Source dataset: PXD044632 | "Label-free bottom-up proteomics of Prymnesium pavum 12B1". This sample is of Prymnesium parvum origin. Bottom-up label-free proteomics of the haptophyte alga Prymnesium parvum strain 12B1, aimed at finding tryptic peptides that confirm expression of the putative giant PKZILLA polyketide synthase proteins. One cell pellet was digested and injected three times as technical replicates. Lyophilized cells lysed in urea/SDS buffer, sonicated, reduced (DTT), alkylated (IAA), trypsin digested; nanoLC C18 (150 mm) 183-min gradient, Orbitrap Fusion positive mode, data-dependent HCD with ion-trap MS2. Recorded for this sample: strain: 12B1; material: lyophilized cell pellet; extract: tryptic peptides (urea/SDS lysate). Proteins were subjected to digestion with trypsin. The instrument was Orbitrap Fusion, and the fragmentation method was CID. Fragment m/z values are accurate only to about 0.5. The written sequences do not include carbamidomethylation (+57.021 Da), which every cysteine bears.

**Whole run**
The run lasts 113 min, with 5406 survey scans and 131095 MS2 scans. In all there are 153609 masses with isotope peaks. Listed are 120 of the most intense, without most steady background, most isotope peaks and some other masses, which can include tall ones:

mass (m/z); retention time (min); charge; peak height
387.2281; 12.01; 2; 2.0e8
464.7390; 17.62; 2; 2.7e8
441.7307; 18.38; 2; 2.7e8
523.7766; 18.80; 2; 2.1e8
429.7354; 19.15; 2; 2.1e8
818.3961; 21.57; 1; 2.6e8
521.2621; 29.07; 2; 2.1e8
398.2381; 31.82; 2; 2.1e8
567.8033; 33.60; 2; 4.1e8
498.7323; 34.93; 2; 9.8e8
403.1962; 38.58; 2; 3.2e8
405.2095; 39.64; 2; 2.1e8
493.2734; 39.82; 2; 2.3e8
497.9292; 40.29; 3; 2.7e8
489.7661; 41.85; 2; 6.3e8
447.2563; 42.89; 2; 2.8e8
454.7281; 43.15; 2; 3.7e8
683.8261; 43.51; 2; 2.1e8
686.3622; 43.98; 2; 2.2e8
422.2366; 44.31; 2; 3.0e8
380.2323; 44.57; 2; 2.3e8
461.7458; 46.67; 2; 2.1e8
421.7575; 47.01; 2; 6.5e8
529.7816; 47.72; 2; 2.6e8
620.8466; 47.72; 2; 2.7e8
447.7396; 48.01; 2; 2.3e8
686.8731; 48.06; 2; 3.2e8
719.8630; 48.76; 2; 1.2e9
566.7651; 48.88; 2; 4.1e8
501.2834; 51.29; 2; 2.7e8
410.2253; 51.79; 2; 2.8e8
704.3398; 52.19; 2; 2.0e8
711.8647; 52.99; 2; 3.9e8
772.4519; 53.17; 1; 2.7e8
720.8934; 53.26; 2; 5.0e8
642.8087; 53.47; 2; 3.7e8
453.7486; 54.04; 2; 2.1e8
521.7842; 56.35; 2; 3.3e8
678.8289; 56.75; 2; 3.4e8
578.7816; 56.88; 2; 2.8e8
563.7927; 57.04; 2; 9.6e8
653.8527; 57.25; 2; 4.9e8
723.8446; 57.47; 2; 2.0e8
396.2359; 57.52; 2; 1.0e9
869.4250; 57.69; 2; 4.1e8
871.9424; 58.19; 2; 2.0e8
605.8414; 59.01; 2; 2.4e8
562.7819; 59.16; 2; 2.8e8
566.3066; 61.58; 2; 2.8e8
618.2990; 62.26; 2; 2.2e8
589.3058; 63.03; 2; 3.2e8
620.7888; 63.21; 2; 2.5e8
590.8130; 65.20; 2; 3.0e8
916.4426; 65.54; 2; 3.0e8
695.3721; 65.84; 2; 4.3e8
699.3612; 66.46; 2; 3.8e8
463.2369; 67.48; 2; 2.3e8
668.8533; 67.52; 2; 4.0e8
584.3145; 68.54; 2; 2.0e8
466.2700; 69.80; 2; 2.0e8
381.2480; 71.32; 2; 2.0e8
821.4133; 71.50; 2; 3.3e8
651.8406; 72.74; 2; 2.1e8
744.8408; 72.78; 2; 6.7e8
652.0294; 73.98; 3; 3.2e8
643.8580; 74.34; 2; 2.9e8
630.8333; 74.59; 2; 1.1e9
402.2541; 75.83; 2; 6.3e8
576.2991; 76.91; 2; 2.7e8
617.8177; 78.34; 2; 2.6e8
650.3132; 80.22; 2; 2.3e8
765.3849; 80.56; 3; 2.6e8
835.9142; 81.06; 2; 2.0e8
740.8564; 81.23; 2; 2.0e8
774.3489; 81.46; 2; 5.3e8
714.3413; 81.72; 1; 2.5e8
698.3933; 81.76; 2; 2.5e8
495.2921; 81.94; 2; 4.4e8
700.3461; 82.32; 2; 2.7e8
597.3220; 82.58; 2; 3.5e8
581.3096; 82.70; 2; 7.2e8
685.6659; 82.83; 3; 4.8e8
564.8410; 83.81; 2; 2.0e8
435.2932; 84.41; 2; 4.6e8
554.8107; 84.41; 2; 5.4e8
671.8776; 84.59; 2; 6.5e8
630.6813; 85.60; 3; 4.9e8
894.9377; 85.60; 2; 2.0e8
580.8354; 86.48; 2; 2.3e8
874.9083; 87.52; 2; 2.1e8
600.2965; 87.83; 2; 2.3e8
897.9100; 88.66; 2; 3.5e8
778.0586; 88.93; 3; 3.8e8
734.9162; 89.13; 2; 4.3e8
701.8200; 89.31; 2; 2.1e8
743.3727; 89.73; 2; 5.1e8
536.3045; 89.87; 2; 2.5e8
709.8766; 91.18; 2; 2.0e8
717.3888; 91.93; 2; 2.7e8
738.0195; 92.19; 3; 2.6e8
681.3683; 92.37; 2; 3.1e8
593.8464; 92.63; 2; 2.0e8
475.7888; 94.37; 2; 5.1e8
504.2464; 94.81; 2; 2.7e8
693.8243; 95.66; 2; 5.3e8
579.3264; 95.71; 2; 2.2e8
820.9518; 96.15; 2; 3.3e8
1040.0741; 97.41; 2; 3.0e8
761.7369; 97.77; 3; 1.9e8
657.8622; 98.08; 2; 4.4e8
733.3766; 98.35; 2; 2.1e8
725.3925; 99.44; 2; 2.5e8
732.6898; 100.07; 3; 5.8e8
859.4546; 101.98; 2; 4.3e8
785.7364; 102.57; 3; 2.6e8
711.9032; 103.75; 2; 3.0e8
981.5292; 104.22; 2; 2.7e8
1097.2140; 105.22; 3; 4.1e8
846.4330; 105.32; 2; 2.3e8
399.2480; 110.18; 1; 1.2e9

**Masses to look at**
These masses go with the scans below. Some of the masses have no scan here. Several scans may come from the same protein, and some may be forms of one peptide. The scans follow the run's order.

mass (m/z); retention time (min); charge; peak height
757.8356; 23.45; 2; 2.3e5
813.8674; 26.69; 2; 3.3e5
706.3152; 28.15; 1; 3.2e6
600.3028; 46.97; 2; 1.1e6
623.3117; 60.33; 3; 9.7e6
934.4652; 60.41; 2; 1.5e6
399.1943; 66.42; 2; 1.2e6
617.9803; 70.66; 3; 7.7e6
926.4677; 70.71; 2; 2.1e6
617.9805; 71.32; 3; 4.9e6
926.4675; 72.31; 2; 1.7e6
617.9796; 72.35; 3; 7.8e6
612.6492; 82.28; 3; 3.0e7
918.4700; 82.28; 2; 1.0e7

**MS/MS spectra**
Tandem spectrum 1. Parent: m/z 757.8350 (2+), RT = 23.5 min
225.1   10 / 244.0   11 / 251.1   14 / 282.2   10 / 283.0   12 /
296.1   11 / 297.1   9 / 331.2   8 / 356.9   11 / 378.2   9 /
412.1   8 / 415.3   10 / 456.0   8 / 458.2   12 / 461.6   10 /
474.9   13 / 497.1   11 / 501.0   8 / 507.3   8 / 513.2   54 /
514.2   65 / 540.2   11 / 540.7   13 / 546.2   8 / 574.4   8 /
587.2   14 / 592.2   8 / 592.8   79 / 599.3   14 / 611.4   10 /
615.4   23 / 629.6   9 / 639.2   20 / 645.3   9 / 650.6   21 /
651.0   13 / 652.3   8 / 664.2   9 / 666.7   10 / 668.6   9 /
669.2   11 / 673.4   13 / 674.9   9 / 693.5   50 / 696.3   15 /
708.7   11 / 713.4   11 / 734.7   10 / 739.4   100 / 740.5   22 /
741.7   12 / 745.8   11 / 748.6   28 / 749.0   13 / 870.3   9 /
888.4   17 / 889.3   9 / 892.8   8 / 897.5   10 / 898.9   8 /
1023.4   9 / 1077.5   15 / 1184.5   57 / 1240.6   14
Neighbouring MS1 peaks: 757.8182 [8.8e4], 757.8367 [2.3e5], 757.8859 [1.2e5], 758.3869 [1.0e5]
Ranked matches:
1. SDGAPAGANEPSDAAGK - good, 90%
Peak labels:
  331.2 b(4)
  592.8 y(13)++
  645.3 y(7)
  749.0 prec-H2O++
  870.3 b(10)
  888.4 y(9)
  889.3 y(9) M+1
  1184.5 y(13)
  1240.6 b(14)

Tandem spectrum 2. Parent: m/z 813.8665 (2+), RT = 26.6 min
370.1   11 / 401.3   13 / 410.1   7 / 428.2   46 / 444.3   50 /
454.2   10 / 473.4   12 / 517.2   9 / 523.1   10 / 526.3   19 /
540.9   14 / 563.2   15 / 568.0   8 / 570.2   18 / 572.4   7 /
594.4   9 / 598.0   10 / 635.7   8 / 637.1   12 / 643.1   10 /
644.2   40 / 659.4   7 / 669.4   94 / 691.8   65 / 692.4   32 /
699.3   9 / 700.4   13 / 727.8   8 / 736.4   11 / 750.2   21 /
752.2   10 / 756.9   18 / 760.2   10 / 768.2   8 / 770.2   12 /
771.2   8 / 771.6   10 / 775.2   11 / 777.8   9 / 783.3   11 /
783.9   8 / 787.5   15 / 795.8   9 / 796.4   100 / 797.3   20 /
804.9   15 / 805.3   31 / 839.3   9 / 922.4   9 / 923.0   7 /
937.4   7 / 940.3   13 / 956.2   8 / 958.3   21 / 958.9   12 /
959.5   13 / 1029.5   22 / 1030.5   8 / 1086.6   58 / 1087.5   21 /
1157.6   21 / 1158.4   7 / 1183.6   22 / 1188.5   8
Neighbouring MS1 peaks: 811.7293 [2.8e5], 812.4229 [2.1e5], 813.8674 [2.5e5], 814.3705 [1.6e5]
Ranked matches:
1. EDPQAGGDSTPQPTAR - firm, 99%
Peak labels:
  444.3 y(4)
  572.4 y(5)
  669.4 y(6)
  691.8 y(14)++
  752.2 b(8)-H2O
  770.2 b(8)
  805.3 prec-H2O++
  839.3 b(9)-H2O
  940.3 b(10)-H2O
  958.3 b(10)
  1029.5 y(10)
  1030.5 y(10) M+1
  1086.6 y(11)
  1087.5 y(11) M+1
  1157.6 y(12)
  1158.4 y(12) M+1
  1183.6 b(12)

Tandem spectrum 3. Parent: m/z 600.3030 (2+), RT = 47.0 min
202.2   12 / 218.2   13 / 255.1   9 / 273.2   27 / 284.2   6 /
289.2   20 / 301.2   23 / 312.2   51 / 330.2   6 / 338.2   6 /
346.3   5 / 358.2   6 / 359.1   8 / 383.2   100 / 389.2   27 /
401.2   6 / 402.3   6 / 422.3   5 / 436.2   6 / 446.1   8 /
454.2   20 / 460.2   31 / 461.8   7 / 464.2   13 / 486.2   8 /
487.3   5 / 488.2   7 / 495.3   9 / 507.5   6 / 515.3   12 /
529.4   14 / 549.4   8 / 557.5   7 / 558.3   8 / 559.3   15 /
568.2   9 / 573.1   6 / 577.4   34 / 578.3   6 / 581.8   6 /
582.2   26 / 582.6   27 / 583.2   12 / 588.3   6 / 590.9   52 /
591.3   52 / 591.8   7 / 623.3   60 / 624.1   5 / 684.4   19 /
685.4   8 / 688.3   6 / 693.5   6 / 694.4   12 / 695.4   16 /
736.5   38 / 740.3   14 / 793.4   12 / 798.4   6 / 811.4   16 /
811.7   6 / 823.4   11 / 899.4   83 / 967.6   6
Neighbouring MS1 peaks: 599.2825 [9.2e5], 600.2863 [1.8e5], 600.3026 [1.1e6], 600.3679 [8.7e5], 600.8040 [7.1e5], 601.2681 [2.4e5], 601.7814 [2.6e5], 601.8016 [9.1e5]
Ranked matches:
1. SGGVYLYANQK - firm, 99%
Peak labels:
  202.2 b(3)
  273.2 a(4)
  301.2 b(4)
  312.2 y(5)++
  389.2 y(3)
  436.2 a(5)
  446.1 b(5)-H2O
  460.2 y(4)
  464.2 b(5)
  549.4 a(6)
  559.3 b(6)-H2O
  577.4 b(6)
  578.3 b(6) M+1
  591.3 prec-H2O++
  623.3 y(5)
  736.5 y(6)
  740.3 b(7)
  793.4 b(8)-H2O
  811.4 b(8)
  899.4 y(7)

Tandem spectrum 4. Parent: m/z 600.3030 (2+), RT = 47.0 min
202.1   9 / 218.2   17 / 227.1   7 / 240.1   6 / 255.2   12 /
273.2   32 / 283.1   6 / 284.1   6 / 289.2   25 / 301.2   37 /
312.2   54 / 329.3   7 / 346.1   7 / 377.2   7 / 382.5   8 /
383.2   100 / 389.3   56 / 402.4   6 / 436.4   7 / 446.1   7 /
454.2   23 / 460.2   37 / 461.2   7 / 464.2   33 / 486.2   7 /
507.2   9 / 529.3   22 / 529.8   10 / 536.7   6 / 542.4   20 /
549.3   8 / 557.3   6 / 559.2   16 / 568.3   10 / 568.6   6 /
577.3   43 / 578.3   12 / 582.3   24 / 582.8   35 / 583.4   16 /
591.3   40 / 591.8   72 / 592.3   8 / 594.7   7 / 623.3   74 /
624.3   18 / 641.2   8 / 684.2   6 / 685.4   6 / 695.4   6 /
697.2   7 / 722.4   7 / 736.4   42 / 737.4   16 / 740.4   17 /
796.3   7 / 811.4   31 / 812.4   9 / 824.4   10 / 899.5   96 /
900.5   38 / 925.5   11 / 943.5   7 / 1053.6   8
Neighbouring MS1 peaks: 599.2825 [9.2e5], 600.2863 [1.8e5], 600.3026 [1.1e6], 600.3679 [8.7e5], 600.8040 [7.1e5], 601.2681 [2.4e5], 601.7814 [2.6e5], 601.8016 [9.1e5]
Same precursor as scan 3 and at about the same time. The peaks in common include scan 3's b(7), b(8), y(3), y(4), y(5), y(5)++, y(6) and y(7).
Ranked matches:
1. SGGVYLYANQK - firm, 99%
Peak labels:
  202.1 b(3)
  273.2 a(4)
  283.1 b(4)-H2O
  301.2 b(4)
  312.2 y(5)++
  389.3 y(3)
  460.2 y(4)
  461.2 y(4) M+1
  464.2 b(5)
  549.3 a(6)
  559.2 b(6)-H2O
  577.3 b(6)
  578.3 b(6) M+1
  591.8 prec-H2O++
  623.3 y(5)
  624.3 y(5) M+1
  722.4 b(7)-H2O
  736.4 y(6)
  737.4 y(6) M+1
  740.4 b(7)
  811.4 b(8)
  812.4 b(8) M+1
  899.5 y(7)
  900.5 y(7) M+1
  925.5 b(9)
  1053.6 b(10)

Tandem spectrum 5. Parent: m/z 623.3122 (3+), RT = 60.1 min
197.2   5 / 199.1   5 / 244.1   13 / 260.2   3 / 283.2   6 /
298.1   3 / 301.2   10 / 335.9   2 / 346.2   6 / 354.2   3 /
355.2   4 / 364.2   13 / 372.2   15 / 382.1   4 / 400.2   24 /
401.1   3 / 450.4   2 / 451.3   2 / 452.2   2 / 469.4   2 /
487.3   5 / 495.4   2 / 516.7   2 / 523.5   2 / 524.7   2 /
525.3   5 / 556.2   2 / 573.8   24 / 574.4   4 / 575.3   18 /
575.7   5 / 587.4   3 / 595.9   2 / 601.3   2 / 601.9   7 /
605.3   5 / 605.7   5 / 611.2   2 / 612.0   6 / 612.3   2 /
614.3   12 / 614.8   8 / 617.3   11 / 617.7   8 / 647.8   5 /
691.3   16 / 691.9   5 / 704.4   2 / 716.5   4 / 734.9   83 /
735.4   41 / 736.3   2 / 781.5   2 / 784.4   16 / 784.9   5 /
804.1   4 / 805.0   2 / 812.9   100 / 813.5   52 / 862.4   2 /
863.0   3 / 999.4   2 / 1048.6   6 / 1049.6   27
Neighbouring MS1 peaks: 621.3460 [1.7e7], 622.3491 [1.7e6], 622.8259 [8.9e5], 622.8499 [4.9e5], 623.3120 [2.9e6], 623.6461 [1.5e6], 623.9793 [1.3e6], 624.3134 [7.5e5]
Ranked matches:
1. SGVGVSSM[Oxidation]GVM[Oxidation]KPELVMK - good, 85%
2. something else - speculative, 15%
Peak labels:
  244.1 b(3)
  260.2 y(2)-H2O
  283.2 b(4)-H2O
  301.2 b(4)
  364.2 y(9)+++
  372.2 a(5)
  382.1 b(5)-H2O
  400.2 b(5)
  401.1 b(5) M+1
  487.3 b(6)
  575.3 y(16)+++
  601.3 y(5)-H2O
  617.3 prec-H2O+++
  647.8 y(11)++
  691.3 y(12)++
  716.5 y(6)
  734.9 y(13)++
  784.4 y(14)++
  812.9 y(15)++

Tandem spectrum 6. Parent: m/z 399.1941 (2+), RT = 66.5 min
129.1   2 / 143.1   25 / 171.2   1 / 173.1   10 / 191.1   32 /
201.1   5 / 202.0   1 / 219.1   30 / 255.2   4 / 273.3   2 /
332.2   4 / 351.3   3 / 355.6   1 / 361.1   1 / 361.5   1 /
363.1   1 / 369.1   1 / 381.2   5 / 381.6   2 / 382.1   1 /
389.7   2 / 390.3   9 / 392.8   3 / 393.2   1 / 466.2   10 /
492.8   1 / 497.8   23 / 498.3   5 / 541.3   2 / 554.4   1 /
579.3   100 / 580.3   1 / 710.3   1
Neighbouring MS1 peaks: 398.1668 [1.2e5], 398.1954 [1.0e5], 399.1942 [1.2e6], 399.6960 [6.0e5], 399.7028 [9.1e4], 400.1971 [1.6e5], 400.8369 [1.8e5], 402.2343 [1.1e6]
Ranked matches:
1. AM[Oxidation]LDGFK - good, 95%
Peak labels:
  129.1 y(1)-H2O
  191.1 a(2)
  201.1 b(2)-H2O
  219.1 b(2)
  332.2 b(3)
  351.3 y(3)
  390.3 prec-H2O++
  466.2 y(4)
  579.3 y(5)
  580.3 y(5) M+1

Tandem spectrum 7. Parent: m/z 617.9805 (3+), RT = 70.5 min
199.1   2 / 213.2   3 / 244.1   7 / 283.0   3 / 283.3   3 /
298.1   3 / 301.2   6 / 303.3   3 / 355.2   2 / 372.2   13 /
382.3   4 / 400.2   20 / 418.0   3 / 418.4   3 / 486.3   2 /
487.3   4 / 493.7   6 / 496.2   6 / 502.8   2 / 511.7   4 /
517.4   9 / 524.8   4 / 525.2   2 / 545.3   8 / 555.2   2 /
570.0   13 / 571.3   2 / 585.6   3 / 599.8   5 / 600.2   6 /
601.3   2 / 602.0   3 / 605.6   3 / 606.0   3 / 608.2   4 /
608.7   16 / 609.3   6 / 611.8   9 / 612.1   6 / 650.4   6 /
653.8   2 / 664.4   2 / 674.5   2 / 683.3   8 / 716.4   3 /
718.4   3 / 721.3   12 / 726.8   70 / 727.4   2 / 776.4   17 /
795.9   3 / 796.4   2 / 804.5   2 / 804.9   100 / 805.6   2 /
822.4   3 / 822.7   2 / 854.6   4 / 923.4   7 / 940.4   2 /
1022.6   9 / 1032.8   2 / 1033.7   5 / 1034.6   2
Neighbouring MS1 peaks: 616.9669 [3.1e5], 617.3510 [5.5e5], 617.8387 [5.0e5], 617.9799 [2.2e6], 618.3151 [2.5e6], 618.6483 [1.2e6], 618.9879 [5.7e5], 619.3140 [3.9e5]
Against scan 5, the neutral mass is about 16.00 Da lighter. Shared peaks include scan 5's b(3), b(4), b(5), b(6) and y(6). Moved by the same mass, divided by the ion's charge: scan 5's y(12)++ to 683.3, y(13)++ to 726.8, y(14)++ to 776.4, y(15)++ to 804.9, y(16)+++ to 570.0.
Ranked matches:
1. SGVGVSSMGVM[Oxidation]KPELVMK - fair, 75%
2. SGVGVSSM[Oxidation]GVMKPELVMK - speculative, 10%
3. something else - speculative, 15%
The fragments leave the site open.
Peak labels for the first candidate:
  244.1 b(3)
  301.2 b(4)
  372.2 a(5)
  400.2 b(5)
  487.3 b(6)
  570.0 y(16)+++
  608.7 b(13)-H2O++ or b(13)-NH3++
  683.3 y(12)++
  716.4 y(6)
  726.8 y(13)++
  776.4 y(14)++
  804.9 y(15)++
  854.6 y(16)++

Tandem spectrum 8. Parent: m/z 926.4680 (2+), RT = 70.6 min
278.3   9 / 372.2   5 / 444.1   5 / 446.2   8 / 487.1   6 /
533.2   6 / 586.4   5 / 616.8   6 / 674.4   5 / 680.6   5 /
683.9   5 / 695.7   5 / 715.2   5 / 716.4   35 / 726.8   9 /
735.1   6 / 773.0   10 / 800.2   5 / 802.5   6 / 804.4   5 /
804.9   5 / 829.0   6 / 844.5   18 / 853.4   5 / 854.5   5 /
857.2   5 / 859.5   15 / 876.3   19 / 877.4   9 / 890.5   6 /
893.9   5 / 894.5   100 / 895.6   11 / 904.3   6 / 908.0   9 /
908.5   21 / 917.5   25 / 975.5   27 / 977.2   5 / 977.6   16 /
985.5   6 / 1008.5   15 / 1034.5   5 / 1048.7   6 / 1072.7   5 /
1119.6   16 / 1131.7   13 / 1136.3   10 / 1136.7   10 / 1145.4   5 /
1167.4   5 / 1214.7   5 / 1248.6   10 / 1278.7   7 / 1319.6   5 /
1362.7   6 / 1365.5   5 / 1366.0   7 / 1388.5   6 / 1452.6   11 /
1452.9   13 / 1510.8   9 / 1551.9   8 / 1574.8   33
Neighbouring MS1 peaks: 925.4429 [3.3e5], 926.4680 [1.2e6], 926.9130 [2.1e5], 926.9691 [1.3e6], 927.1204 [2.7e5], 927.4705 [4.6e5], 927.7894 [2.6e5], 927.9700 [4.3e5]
Relative to scan 5, this peptide measures about 15.99 Da lighter. Shared peaks include scan 5's b(6) and y(6). Shifted by that mass, divided by the ion's charge: scan 5's y(13)++ to 726.8, y(15)++ to 804.9.
Ranked matches:
1. SGVGVSSM[Oxidation]GVMKPELVMK - firm, 99%
Peak labels:
  278.3 y(2)
  372.2 a(5)
  487.1 b(6)
  716.4 y(6)
  726.8 y(13)++
  804.9 y(15)++
  844.5 y(7)
  854.5 y(16)++
  859.5 b(10)-H2O
  917.5 prec-H2O++
  975.5 y(8)
  1008.5 b(11)
  1119.6 b(12)-NH3
  1131.7 y(10)
  1136.3 b(12)
  1278.7 y(11)
  1362.7 b(14)
  1365.5 y(12)
  1452.9 y(13)
  1551.9 y(14)
  1574.8 b(16)

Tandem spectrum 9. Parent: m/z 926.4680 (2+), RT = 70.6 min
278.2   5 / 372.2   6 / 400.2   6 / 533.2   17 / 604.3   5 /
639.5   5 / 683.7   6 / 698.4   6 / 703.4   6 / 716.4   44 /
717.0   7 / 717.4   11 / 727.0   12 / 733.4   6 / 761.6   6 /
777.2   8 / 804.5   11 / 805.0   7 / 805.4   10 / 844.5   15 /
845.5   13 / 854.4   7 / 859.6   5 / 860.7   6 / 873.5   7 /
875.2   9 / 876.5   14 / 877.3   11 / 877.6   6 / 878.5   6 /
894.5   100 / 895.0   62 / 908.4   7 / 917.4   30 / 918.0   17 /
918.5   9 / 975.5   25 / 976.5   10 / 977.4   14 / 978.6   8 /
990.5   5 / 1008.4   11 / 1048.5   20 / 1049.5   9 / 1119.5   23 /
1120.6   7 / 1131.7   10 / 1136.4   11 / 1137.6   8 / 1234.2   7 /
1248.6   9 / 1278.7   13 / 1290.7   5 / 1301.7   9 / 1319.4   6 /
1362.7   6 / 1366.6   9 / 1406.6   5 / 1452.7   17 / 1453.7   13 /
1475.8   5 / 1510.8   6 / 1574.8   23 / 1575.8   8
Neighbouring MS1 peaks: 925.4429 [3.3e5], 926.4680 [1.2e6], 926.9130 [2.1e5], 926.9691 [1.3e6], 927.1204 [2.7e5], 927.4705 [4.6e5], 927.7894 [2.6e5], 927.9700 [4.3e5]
The same precursor as scan 8 and at about the same time. Recurring here: that scan's y(7), y(8), y(10), y(11), y(13), y(13)++, y(15)++ and y(16)++.
Ranked matches:
1. SGVGVSSM[Oxidation]GVMKPELVMK - firm, 99%
Peak labels:
  278.2 y(2)
  372.2 a(5)
  400.2 b(5)
  698.4 y(6)-H2O
  703.4 b(8)-H2O
  716.4 y(6)
  727.0 y(13)++
  805.0 y(15)++
  844.5 y(7)
  854.4 y(16)++
  917.4 prec-H2O++
  975.5 y(8)
  976.5 y(8) M+1
  990.5 b(11)-H2O
  1008.4 b(11)
  1119.5 b(12)-NH3
  1120.6 b(12)-NH3 M+1
  1131.7 y(10)
  1136.4 b(12)
  1137.6 b(12) M+1
  1278.7 y(11)
  1362.7 b(14)
  1452.7 y(13)
  1453.7 y(13) M+1
  1475.8 b(15)
  1574.8 b(16)
  1575.8 b(16) M+1

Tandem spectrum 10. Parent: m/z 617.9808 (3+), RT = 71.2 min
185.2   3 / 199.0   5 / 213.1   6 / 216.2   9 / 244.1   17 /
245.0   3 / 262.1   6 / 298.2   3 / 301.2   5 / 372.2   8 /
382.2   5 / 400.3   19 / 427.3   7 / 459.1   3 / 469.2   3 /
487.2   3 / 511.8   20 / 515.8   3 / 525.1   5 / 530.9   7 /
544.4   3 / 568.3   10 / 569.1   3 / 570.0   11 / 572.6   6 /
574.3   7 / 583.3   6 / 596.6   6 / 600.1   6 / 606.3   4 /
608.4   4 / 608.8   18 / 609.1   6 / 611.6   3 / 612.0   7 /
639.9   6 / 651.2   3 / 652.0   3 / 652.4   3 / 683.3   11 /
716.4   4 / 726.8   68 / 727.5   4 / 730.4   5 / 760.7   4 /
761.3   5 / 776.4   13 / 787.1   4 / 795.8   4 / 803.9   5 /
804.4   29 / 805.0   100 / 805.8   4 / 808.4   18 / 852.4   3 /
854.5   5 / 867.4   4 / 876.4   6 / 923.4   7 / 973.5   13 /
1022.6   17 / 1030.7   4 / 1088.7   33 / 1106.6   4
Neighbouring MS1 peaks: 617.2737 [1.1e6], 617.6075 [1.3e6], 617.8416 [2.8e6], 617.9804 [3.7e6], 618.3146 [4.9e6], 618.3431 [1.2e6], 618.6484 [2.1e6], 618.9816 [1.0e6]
Same neutral mass as scan 8, at another charge. A modification may sit on another residue here, which would move the fragments between the two sites. Shared peaks include that scan's b(6), y(6), y(13)++, y(15)++ and y(16)++.
Ranked matches:
1. SGVGVSSMGVM[Oxidation]KPELVMK - tentative, 50%
2. SGVGVSSM[Oxidation]GVMKPELVMK - speculative, 25%
3. SGVGVSSMGVMKPELVM[Oxidation]K - speculative, 15%
The fragments leave the site open.
Peak labels for the first candidate:
  216.2 a(3)
  244.1 b(3)
  301.2 b(4)
  372.2 a(5)
  400.3 b(5)
  487.2 b(6)
  570.0 y(16)+++
  608.8 b(13)-H2O++ or b(13)-NH3++
  639.9 y(11)++
  683.3 y(12)++
  716.4 y(6)
  726.8 y(13)++
  776.4 y(14)++
  805.0 y(15)++
  854.5 y(16)++
  973.5 y(8)-H2O

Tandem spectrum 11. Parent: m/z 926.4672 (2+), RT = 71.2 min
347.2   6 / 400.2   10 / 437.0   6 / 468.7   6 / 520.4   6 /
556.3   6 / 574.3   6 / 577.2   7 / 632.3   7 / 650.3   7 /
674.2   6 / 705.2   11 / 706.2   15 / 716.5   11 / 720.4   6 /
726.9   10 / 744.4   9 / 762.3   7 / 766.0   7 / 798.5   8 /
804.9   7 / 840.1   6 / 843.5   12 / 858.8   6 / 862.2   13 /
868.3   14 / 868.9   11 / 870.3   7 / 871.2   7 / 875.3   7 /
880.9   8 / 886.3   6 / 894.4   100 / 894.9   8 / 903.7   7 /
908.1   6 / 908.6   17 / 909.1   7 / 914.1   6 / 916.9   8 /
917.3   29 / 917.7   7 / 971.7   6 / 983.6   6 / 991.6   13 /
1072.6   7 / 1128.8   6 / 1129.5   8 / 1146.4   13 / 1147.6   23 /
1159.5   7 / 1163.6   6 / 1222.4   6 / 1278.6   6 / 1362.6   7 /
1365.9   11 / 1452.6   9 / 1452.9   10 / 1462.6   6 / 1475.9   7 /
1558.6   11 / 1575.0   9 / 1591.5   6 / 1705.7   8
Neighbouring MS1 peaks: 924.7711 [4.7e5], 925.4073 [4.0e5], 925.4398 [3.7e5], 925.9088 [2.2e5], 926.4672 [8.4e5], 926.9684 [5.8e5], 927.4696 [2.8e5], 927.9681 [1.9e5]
Same precursor as scan 8. A modification may sit on another residue here, which would move the fragments between the two sites. Recurring here: scan 8's b(14), b(16), y(6), y(11), y(12), y(13), y(13)++ and y(15)++.
Ranked matches:
1. SGVGVSSMGVM[Oxidation]KPELVMK - firm, 98%
Peak labels:
  400.2 b(5)
  556.3 b(7)-H2O
  574.3 b(7)
  705.2 b(8)
  716.5 y(6)
  726.9 y(13)++
  744.4 b(9)-H2O
  762.3 b(9)
  804.9 y(15)++
  843.5 b(10)-H2O
  917.3 prec-H2O++
  991.6 y(8)
  1072.6 y(9)-H2O
  1129.5 y(10)-H2O
  1147.6 y(10)
  1278.6 y(11)
  1362.6 b(14)
  1365.9 y(12)
  1452.9 y(13)
  1475.9 b(15)
  1575.0 b(16)
  1705.7 b(17)

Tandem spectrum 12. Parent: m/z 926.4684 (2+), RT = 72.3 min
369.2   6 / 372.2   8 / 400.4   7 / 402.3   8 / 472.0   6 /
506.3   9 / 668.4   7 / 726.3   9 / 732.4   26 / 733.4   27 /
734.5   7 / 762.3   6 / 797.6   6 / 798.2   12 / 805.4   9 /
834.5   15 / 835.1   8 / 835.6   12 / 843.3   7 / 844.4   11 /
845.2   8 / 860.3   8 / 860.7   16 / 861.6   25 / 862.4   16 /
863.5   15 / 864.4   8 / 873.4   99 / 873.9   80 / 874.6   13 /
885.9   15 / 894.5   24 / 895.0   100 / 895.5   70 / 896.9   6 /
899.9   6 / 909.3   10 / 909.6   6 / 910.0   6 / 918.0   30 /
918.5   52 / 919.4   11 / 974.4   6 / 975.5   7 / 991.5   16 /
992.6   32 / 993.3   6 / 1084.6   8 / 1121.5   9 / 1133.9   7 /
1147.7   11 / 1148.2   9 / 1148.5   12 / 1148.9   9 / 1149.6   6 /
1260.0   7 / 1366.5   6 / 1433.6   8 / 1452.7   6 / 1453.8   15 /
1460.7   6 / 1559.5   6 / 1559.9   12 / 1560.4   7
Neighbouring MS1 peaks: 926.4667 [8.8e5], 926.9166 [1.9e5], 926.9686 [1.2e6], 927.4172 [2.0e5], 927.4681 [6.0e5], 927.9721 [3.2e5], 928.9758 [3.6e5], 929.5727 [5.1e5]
The same precursor as scan 11. A modification may sit on another residue here, which would move the fragments between the two sites. Recurring here: that scan's b(5), b(9), y(8), y(10) and y(13).
Ranked matches:
1. SGVGVSSMGVMKPELVM[Oxidation]K - good, 90%
Peak labels:
  372.2 a(5)
  400.4 b(5)
  506.3 y(4)
  732.4 y(6)
  762.3 b(9)
  860.7 y(7)
  861.6 b(10)
  862.4 b(10) M+1
  873.9 y(17)-H2O++
  975.5 b(11)-NH3
  991.5 y(8)
  992.6 b(11)
  1147.7 y(10)
  1452.7 y(13)

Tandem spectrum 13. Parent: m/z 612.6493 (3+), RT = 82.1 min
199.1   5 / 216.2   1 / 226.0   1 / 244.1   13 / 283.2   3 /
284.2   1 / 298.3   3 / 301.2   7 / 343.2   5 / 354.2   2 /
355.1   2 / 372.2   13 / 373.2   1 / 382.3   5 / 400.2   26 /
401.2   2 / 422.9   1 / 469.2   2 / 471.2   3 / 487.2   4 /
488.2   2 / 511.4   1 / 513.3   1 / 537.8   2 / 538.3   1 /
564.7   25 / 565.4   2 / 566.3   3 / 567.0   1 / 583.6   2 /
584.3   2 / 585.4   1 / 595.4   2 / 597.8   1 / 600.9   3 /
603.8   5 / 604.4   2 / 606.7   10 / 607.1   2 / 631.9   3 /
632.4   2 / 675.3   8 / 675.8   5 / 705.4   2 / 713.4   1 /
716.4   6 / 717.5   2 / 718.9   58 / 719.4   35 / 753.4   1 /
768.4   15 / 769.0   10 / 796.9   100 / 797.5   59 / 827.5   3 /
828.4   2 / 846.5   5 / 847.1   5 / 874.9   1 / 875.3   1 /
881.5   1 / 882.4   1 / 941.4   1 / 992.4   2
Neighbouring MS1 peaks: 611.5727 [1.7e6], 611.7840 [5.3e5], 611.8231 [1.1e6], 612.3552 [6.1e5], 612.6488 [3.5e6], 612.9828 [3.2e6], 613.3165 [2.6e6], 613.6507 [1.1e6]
Against scan 11, the neutral mass is about 15.99 Da lighter. Shared peaks include scan 11's b(5) and y(6). Shifted by that mass, divided by the ion's charge: that scan's y(13)++ to 718.9, y(15)++ to 796.9.
Ranked matches:
1. SGVGVSSMGVMKPELVMK - firm, 99%
Peak labels:
  244.1 b(3)
  283.2 b(4)-H2O
  301.2 b(4)
  372.2 a(5) or y(10)-H2O+++
  400.2 b(5)
  401.2 b(5) M+1
  469.2 b(6)-H2O
  487.2 b(6)
  564.7 y(16)+++
  566.3 y(10)++
  606.7 prec-H2O+++
  631.9 y(11)++
  675.3 y(12)++
  716.4 y(6)
  717.5 y(6) M+1
  718.9 y(13)++
  768.4 y(14)++
  796.9 y(15)++
  827.5 y(7)-NH3
  828.4 y(7)-NH3 M+1
  846.5 y(16)++

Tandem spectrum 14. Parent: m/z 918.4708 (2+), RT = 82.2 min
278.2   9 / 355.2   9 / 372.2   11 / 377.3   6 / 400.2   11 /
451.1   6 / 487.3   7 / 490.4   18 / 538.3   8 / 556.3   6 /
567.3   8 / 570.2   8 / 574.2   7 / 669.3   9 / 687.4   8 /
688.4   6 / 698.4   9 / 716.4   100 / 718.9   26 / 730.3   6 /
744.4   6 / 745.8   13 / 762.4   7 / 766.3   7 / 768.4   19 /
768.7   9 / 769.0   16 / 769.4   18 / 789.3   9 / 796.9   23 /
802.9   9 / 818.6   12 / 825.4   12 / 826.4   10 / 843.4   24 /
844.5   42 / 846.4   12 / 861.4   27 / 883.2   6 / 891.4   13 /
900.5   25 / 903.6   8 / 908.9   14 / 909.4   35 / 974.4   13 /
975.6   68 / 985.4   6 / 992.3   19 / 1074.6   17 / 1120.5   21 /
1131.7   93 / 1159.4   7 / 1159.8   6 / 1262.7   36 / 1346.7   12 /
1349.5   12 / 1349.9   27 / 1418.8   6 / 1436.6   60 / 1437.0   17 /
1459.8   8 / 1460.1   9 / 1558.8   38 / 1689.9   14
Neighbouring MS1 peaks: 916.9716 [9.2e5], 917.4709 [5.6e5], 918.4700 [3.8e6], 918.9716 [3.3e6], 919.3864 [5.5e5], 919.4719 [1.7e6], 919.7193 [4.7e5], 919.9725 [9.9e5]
The same neutral mass as scan 13, at another charge and at about the same time. The peaks in common include that scan's b(5), b(6), y(6), y(13)++, y(14)++, y(15)++ and y(16)++.
Ranked matches:
1. SGVGVSSMGVMKPELVMK - firm, 99%
Peak labels:
  278.2 y(2)
  372.2 a(5)
  377.3 y(3)
  400.2 b(5)
  487.3 b(6)
  490.4 y(4)
  556.3 b(7)-H2O
  574.2 b(7)
  687.4 b(8)-H2O
  698.4 y(6)-H2O
  716.4 y(6)
  718.9 y(13)++
  730.3 b(15)++
  744.4 b(9)-H2O
  762.4 b(9)
  768.4 y(14)++
  796.9 y(15)++
  843.4 b(10)-H2O
  844.5 y(7)
  846.4 y(16)++
  861.4 b(10)
  909.4 prec-H2O++
  974.4 b(11)-H2O
  975.6 y(8)
  992.3 b(11)
  1074.6 y(9)
  1120.5 b(12)
  1131.7 y(10)
  1262.7 y(11)
  1346.7 b(14)
  1349.9 y(12)
  1418.8 y(13)-H2O
  1436.6 y(13)
  1459.8 b(15)
  1558.8 b(16)
  1689.9 b(17)

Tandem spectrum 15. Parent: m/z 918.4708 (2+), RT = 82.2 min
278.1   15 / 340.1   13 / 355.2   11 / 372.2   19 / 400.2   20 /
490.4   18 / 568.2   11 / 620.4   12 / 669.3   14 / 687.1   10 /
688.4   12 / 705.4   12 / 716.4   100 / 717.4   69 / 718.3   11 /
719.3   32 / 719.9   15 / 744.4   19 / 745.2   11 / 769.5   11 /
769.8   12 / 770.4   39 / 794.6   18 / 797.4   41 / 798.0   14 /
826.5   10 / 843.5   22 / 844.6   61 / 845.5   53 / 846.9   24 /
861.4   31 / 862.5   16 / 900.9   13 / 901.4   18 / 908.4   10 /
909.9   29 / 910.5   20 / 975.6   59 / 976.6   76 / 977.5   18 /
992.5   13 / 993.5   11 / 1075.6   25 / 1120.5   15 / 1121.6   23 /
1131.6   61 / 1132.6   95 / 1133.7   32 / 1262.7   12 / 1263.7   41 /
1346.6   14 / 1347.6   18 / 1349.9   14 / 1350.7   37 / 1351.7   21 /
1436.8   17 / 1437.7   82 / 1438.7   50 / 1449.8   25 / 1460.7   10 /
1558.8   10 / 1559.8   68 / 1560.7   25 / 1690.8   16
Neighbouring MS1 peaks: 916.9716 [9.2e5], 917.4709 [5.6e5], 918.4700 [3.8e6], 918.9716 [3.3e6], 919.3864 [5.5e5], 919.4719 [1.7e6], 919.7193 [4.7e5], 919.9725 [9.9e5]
The same precursor as scan 14 and at about the same time. The peaks in common include that scan's y(6), y(7), y(8), y(10), y(11), y(12), y(13) and y(13)++.
Ranked matches:
1. SGVGVSSMGVMKPELVMK - firm, 99%
Peak labels:
  278.1 y(2)
  372.2 a(5)
  400.2 b(5)
  490.4 y(4)
  705.4 b(8)
  716.4 y(6)
  719.3 y(13)++
  744.4 b(9)-H2O
  745.2 b(9)-H2O M+1
  826.5 y(7)-H2O
  843.5 b(10)-H2O
  844.6 y(7)
  861.4 b(10)
  862.5 b(10) M+1
  975.6 y(8)
  992.5 b(11)
  1120.5 b(12)
  1131.6 y(10)
  1262.7 y(11)
  1346.6 b(14)
  1349.9 y(12)
  1436.8 y(13)
  1558.8 b(16)

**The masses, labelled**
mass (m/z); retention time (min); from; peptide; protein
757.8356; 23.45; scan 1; SDGAPAGANEPSDAAGK; non-specific serine/threonine protein kinase (A0AB34K9Q5)
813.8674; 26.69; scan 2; EDPQAGGDSTPQPTAR; non-specific serine/threonine protein kinase (A0AB34K9Q5)
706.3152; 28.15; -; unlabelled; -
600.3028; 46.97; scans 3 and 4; SGGVYLYANQK; Glutamine-dependent NAD(+) synthetase (A0AB34JEL2)
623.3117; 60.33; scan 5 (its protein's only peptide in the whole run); SGVGVSSM[Oxidation]GVM[Oxidation]KPELVMK; V-type proton ATPase proteolipid subunit (A0AB34K3X4) (rests on one peptide)
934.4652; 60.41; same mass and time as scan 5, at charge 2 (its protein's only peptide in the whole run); SGVGVSSM[Oxidation]GVM[Oxidation]KPELVMK; V-type proton ATPase proteolipid subunit (A0AB34K3X4) (rests on one peptide)
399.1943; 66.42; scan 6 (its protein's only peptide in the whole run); AM[Oxidation]LDGFK; PH domain-containing protein (A0AB34J769) (rests on one peptide)
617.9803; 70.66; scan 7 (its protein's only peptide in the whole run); SGVGVSSMGVM[Oxidation]KPELVMK (site uncertain); V-type proton ATPase proteolipid subunit (A0AB34K3X4) (rests on one peptide)
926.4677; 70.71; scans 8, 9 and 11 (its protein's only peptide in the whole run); SGVGVSSM[Oxidation]GVMKPELVMK; V-type proton ATPase proteolipid subunit (A0AB34K3X4) (rests on one peptide)
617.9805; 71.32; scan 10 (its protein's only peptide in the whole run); SGVGVSSMGVM[Oxidation]KPELVMK (site uncertain); V-type proton ATPase proteolipid subunit (A0AB34K3X4) (rests on one peptide)
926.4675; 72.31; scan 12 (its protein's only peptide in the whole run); SGVGVSSMGVMKPELVM[Oxidation]K; V-type proton ATPase proteolipid subunit (A0AB34K3X4) (rests on one peptide)
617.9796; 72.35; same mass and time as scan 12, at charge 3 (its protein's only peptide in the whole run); SGVGVSSMGVMKPELVM[Oxidation]K; V-type proton ATPase proteolipid subunit (A0AB34K3X4) (rests on one peptide)
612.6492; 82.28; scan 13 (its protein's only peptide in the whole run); SGVGVSSMGVMKPELVMK; V-type proton ATPase proteolipid subunit (A0AB34K3X4) (rests on one peptide)
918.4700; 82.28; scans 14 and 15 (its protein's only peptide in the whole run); SGVGVSSMGVMKPELVMK; V-type proton ATPase proteolipid subunit (A0AB34K3X4) (rests on one peptide)

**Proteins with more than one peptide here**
- Scans 1 and 2: 2 peptides of non-specific serine/threonine protein kinase (AB1Y20_001499, A0AB34K9Q5). These scans cover residues 723-738 and 780-796 of its 1130 residues.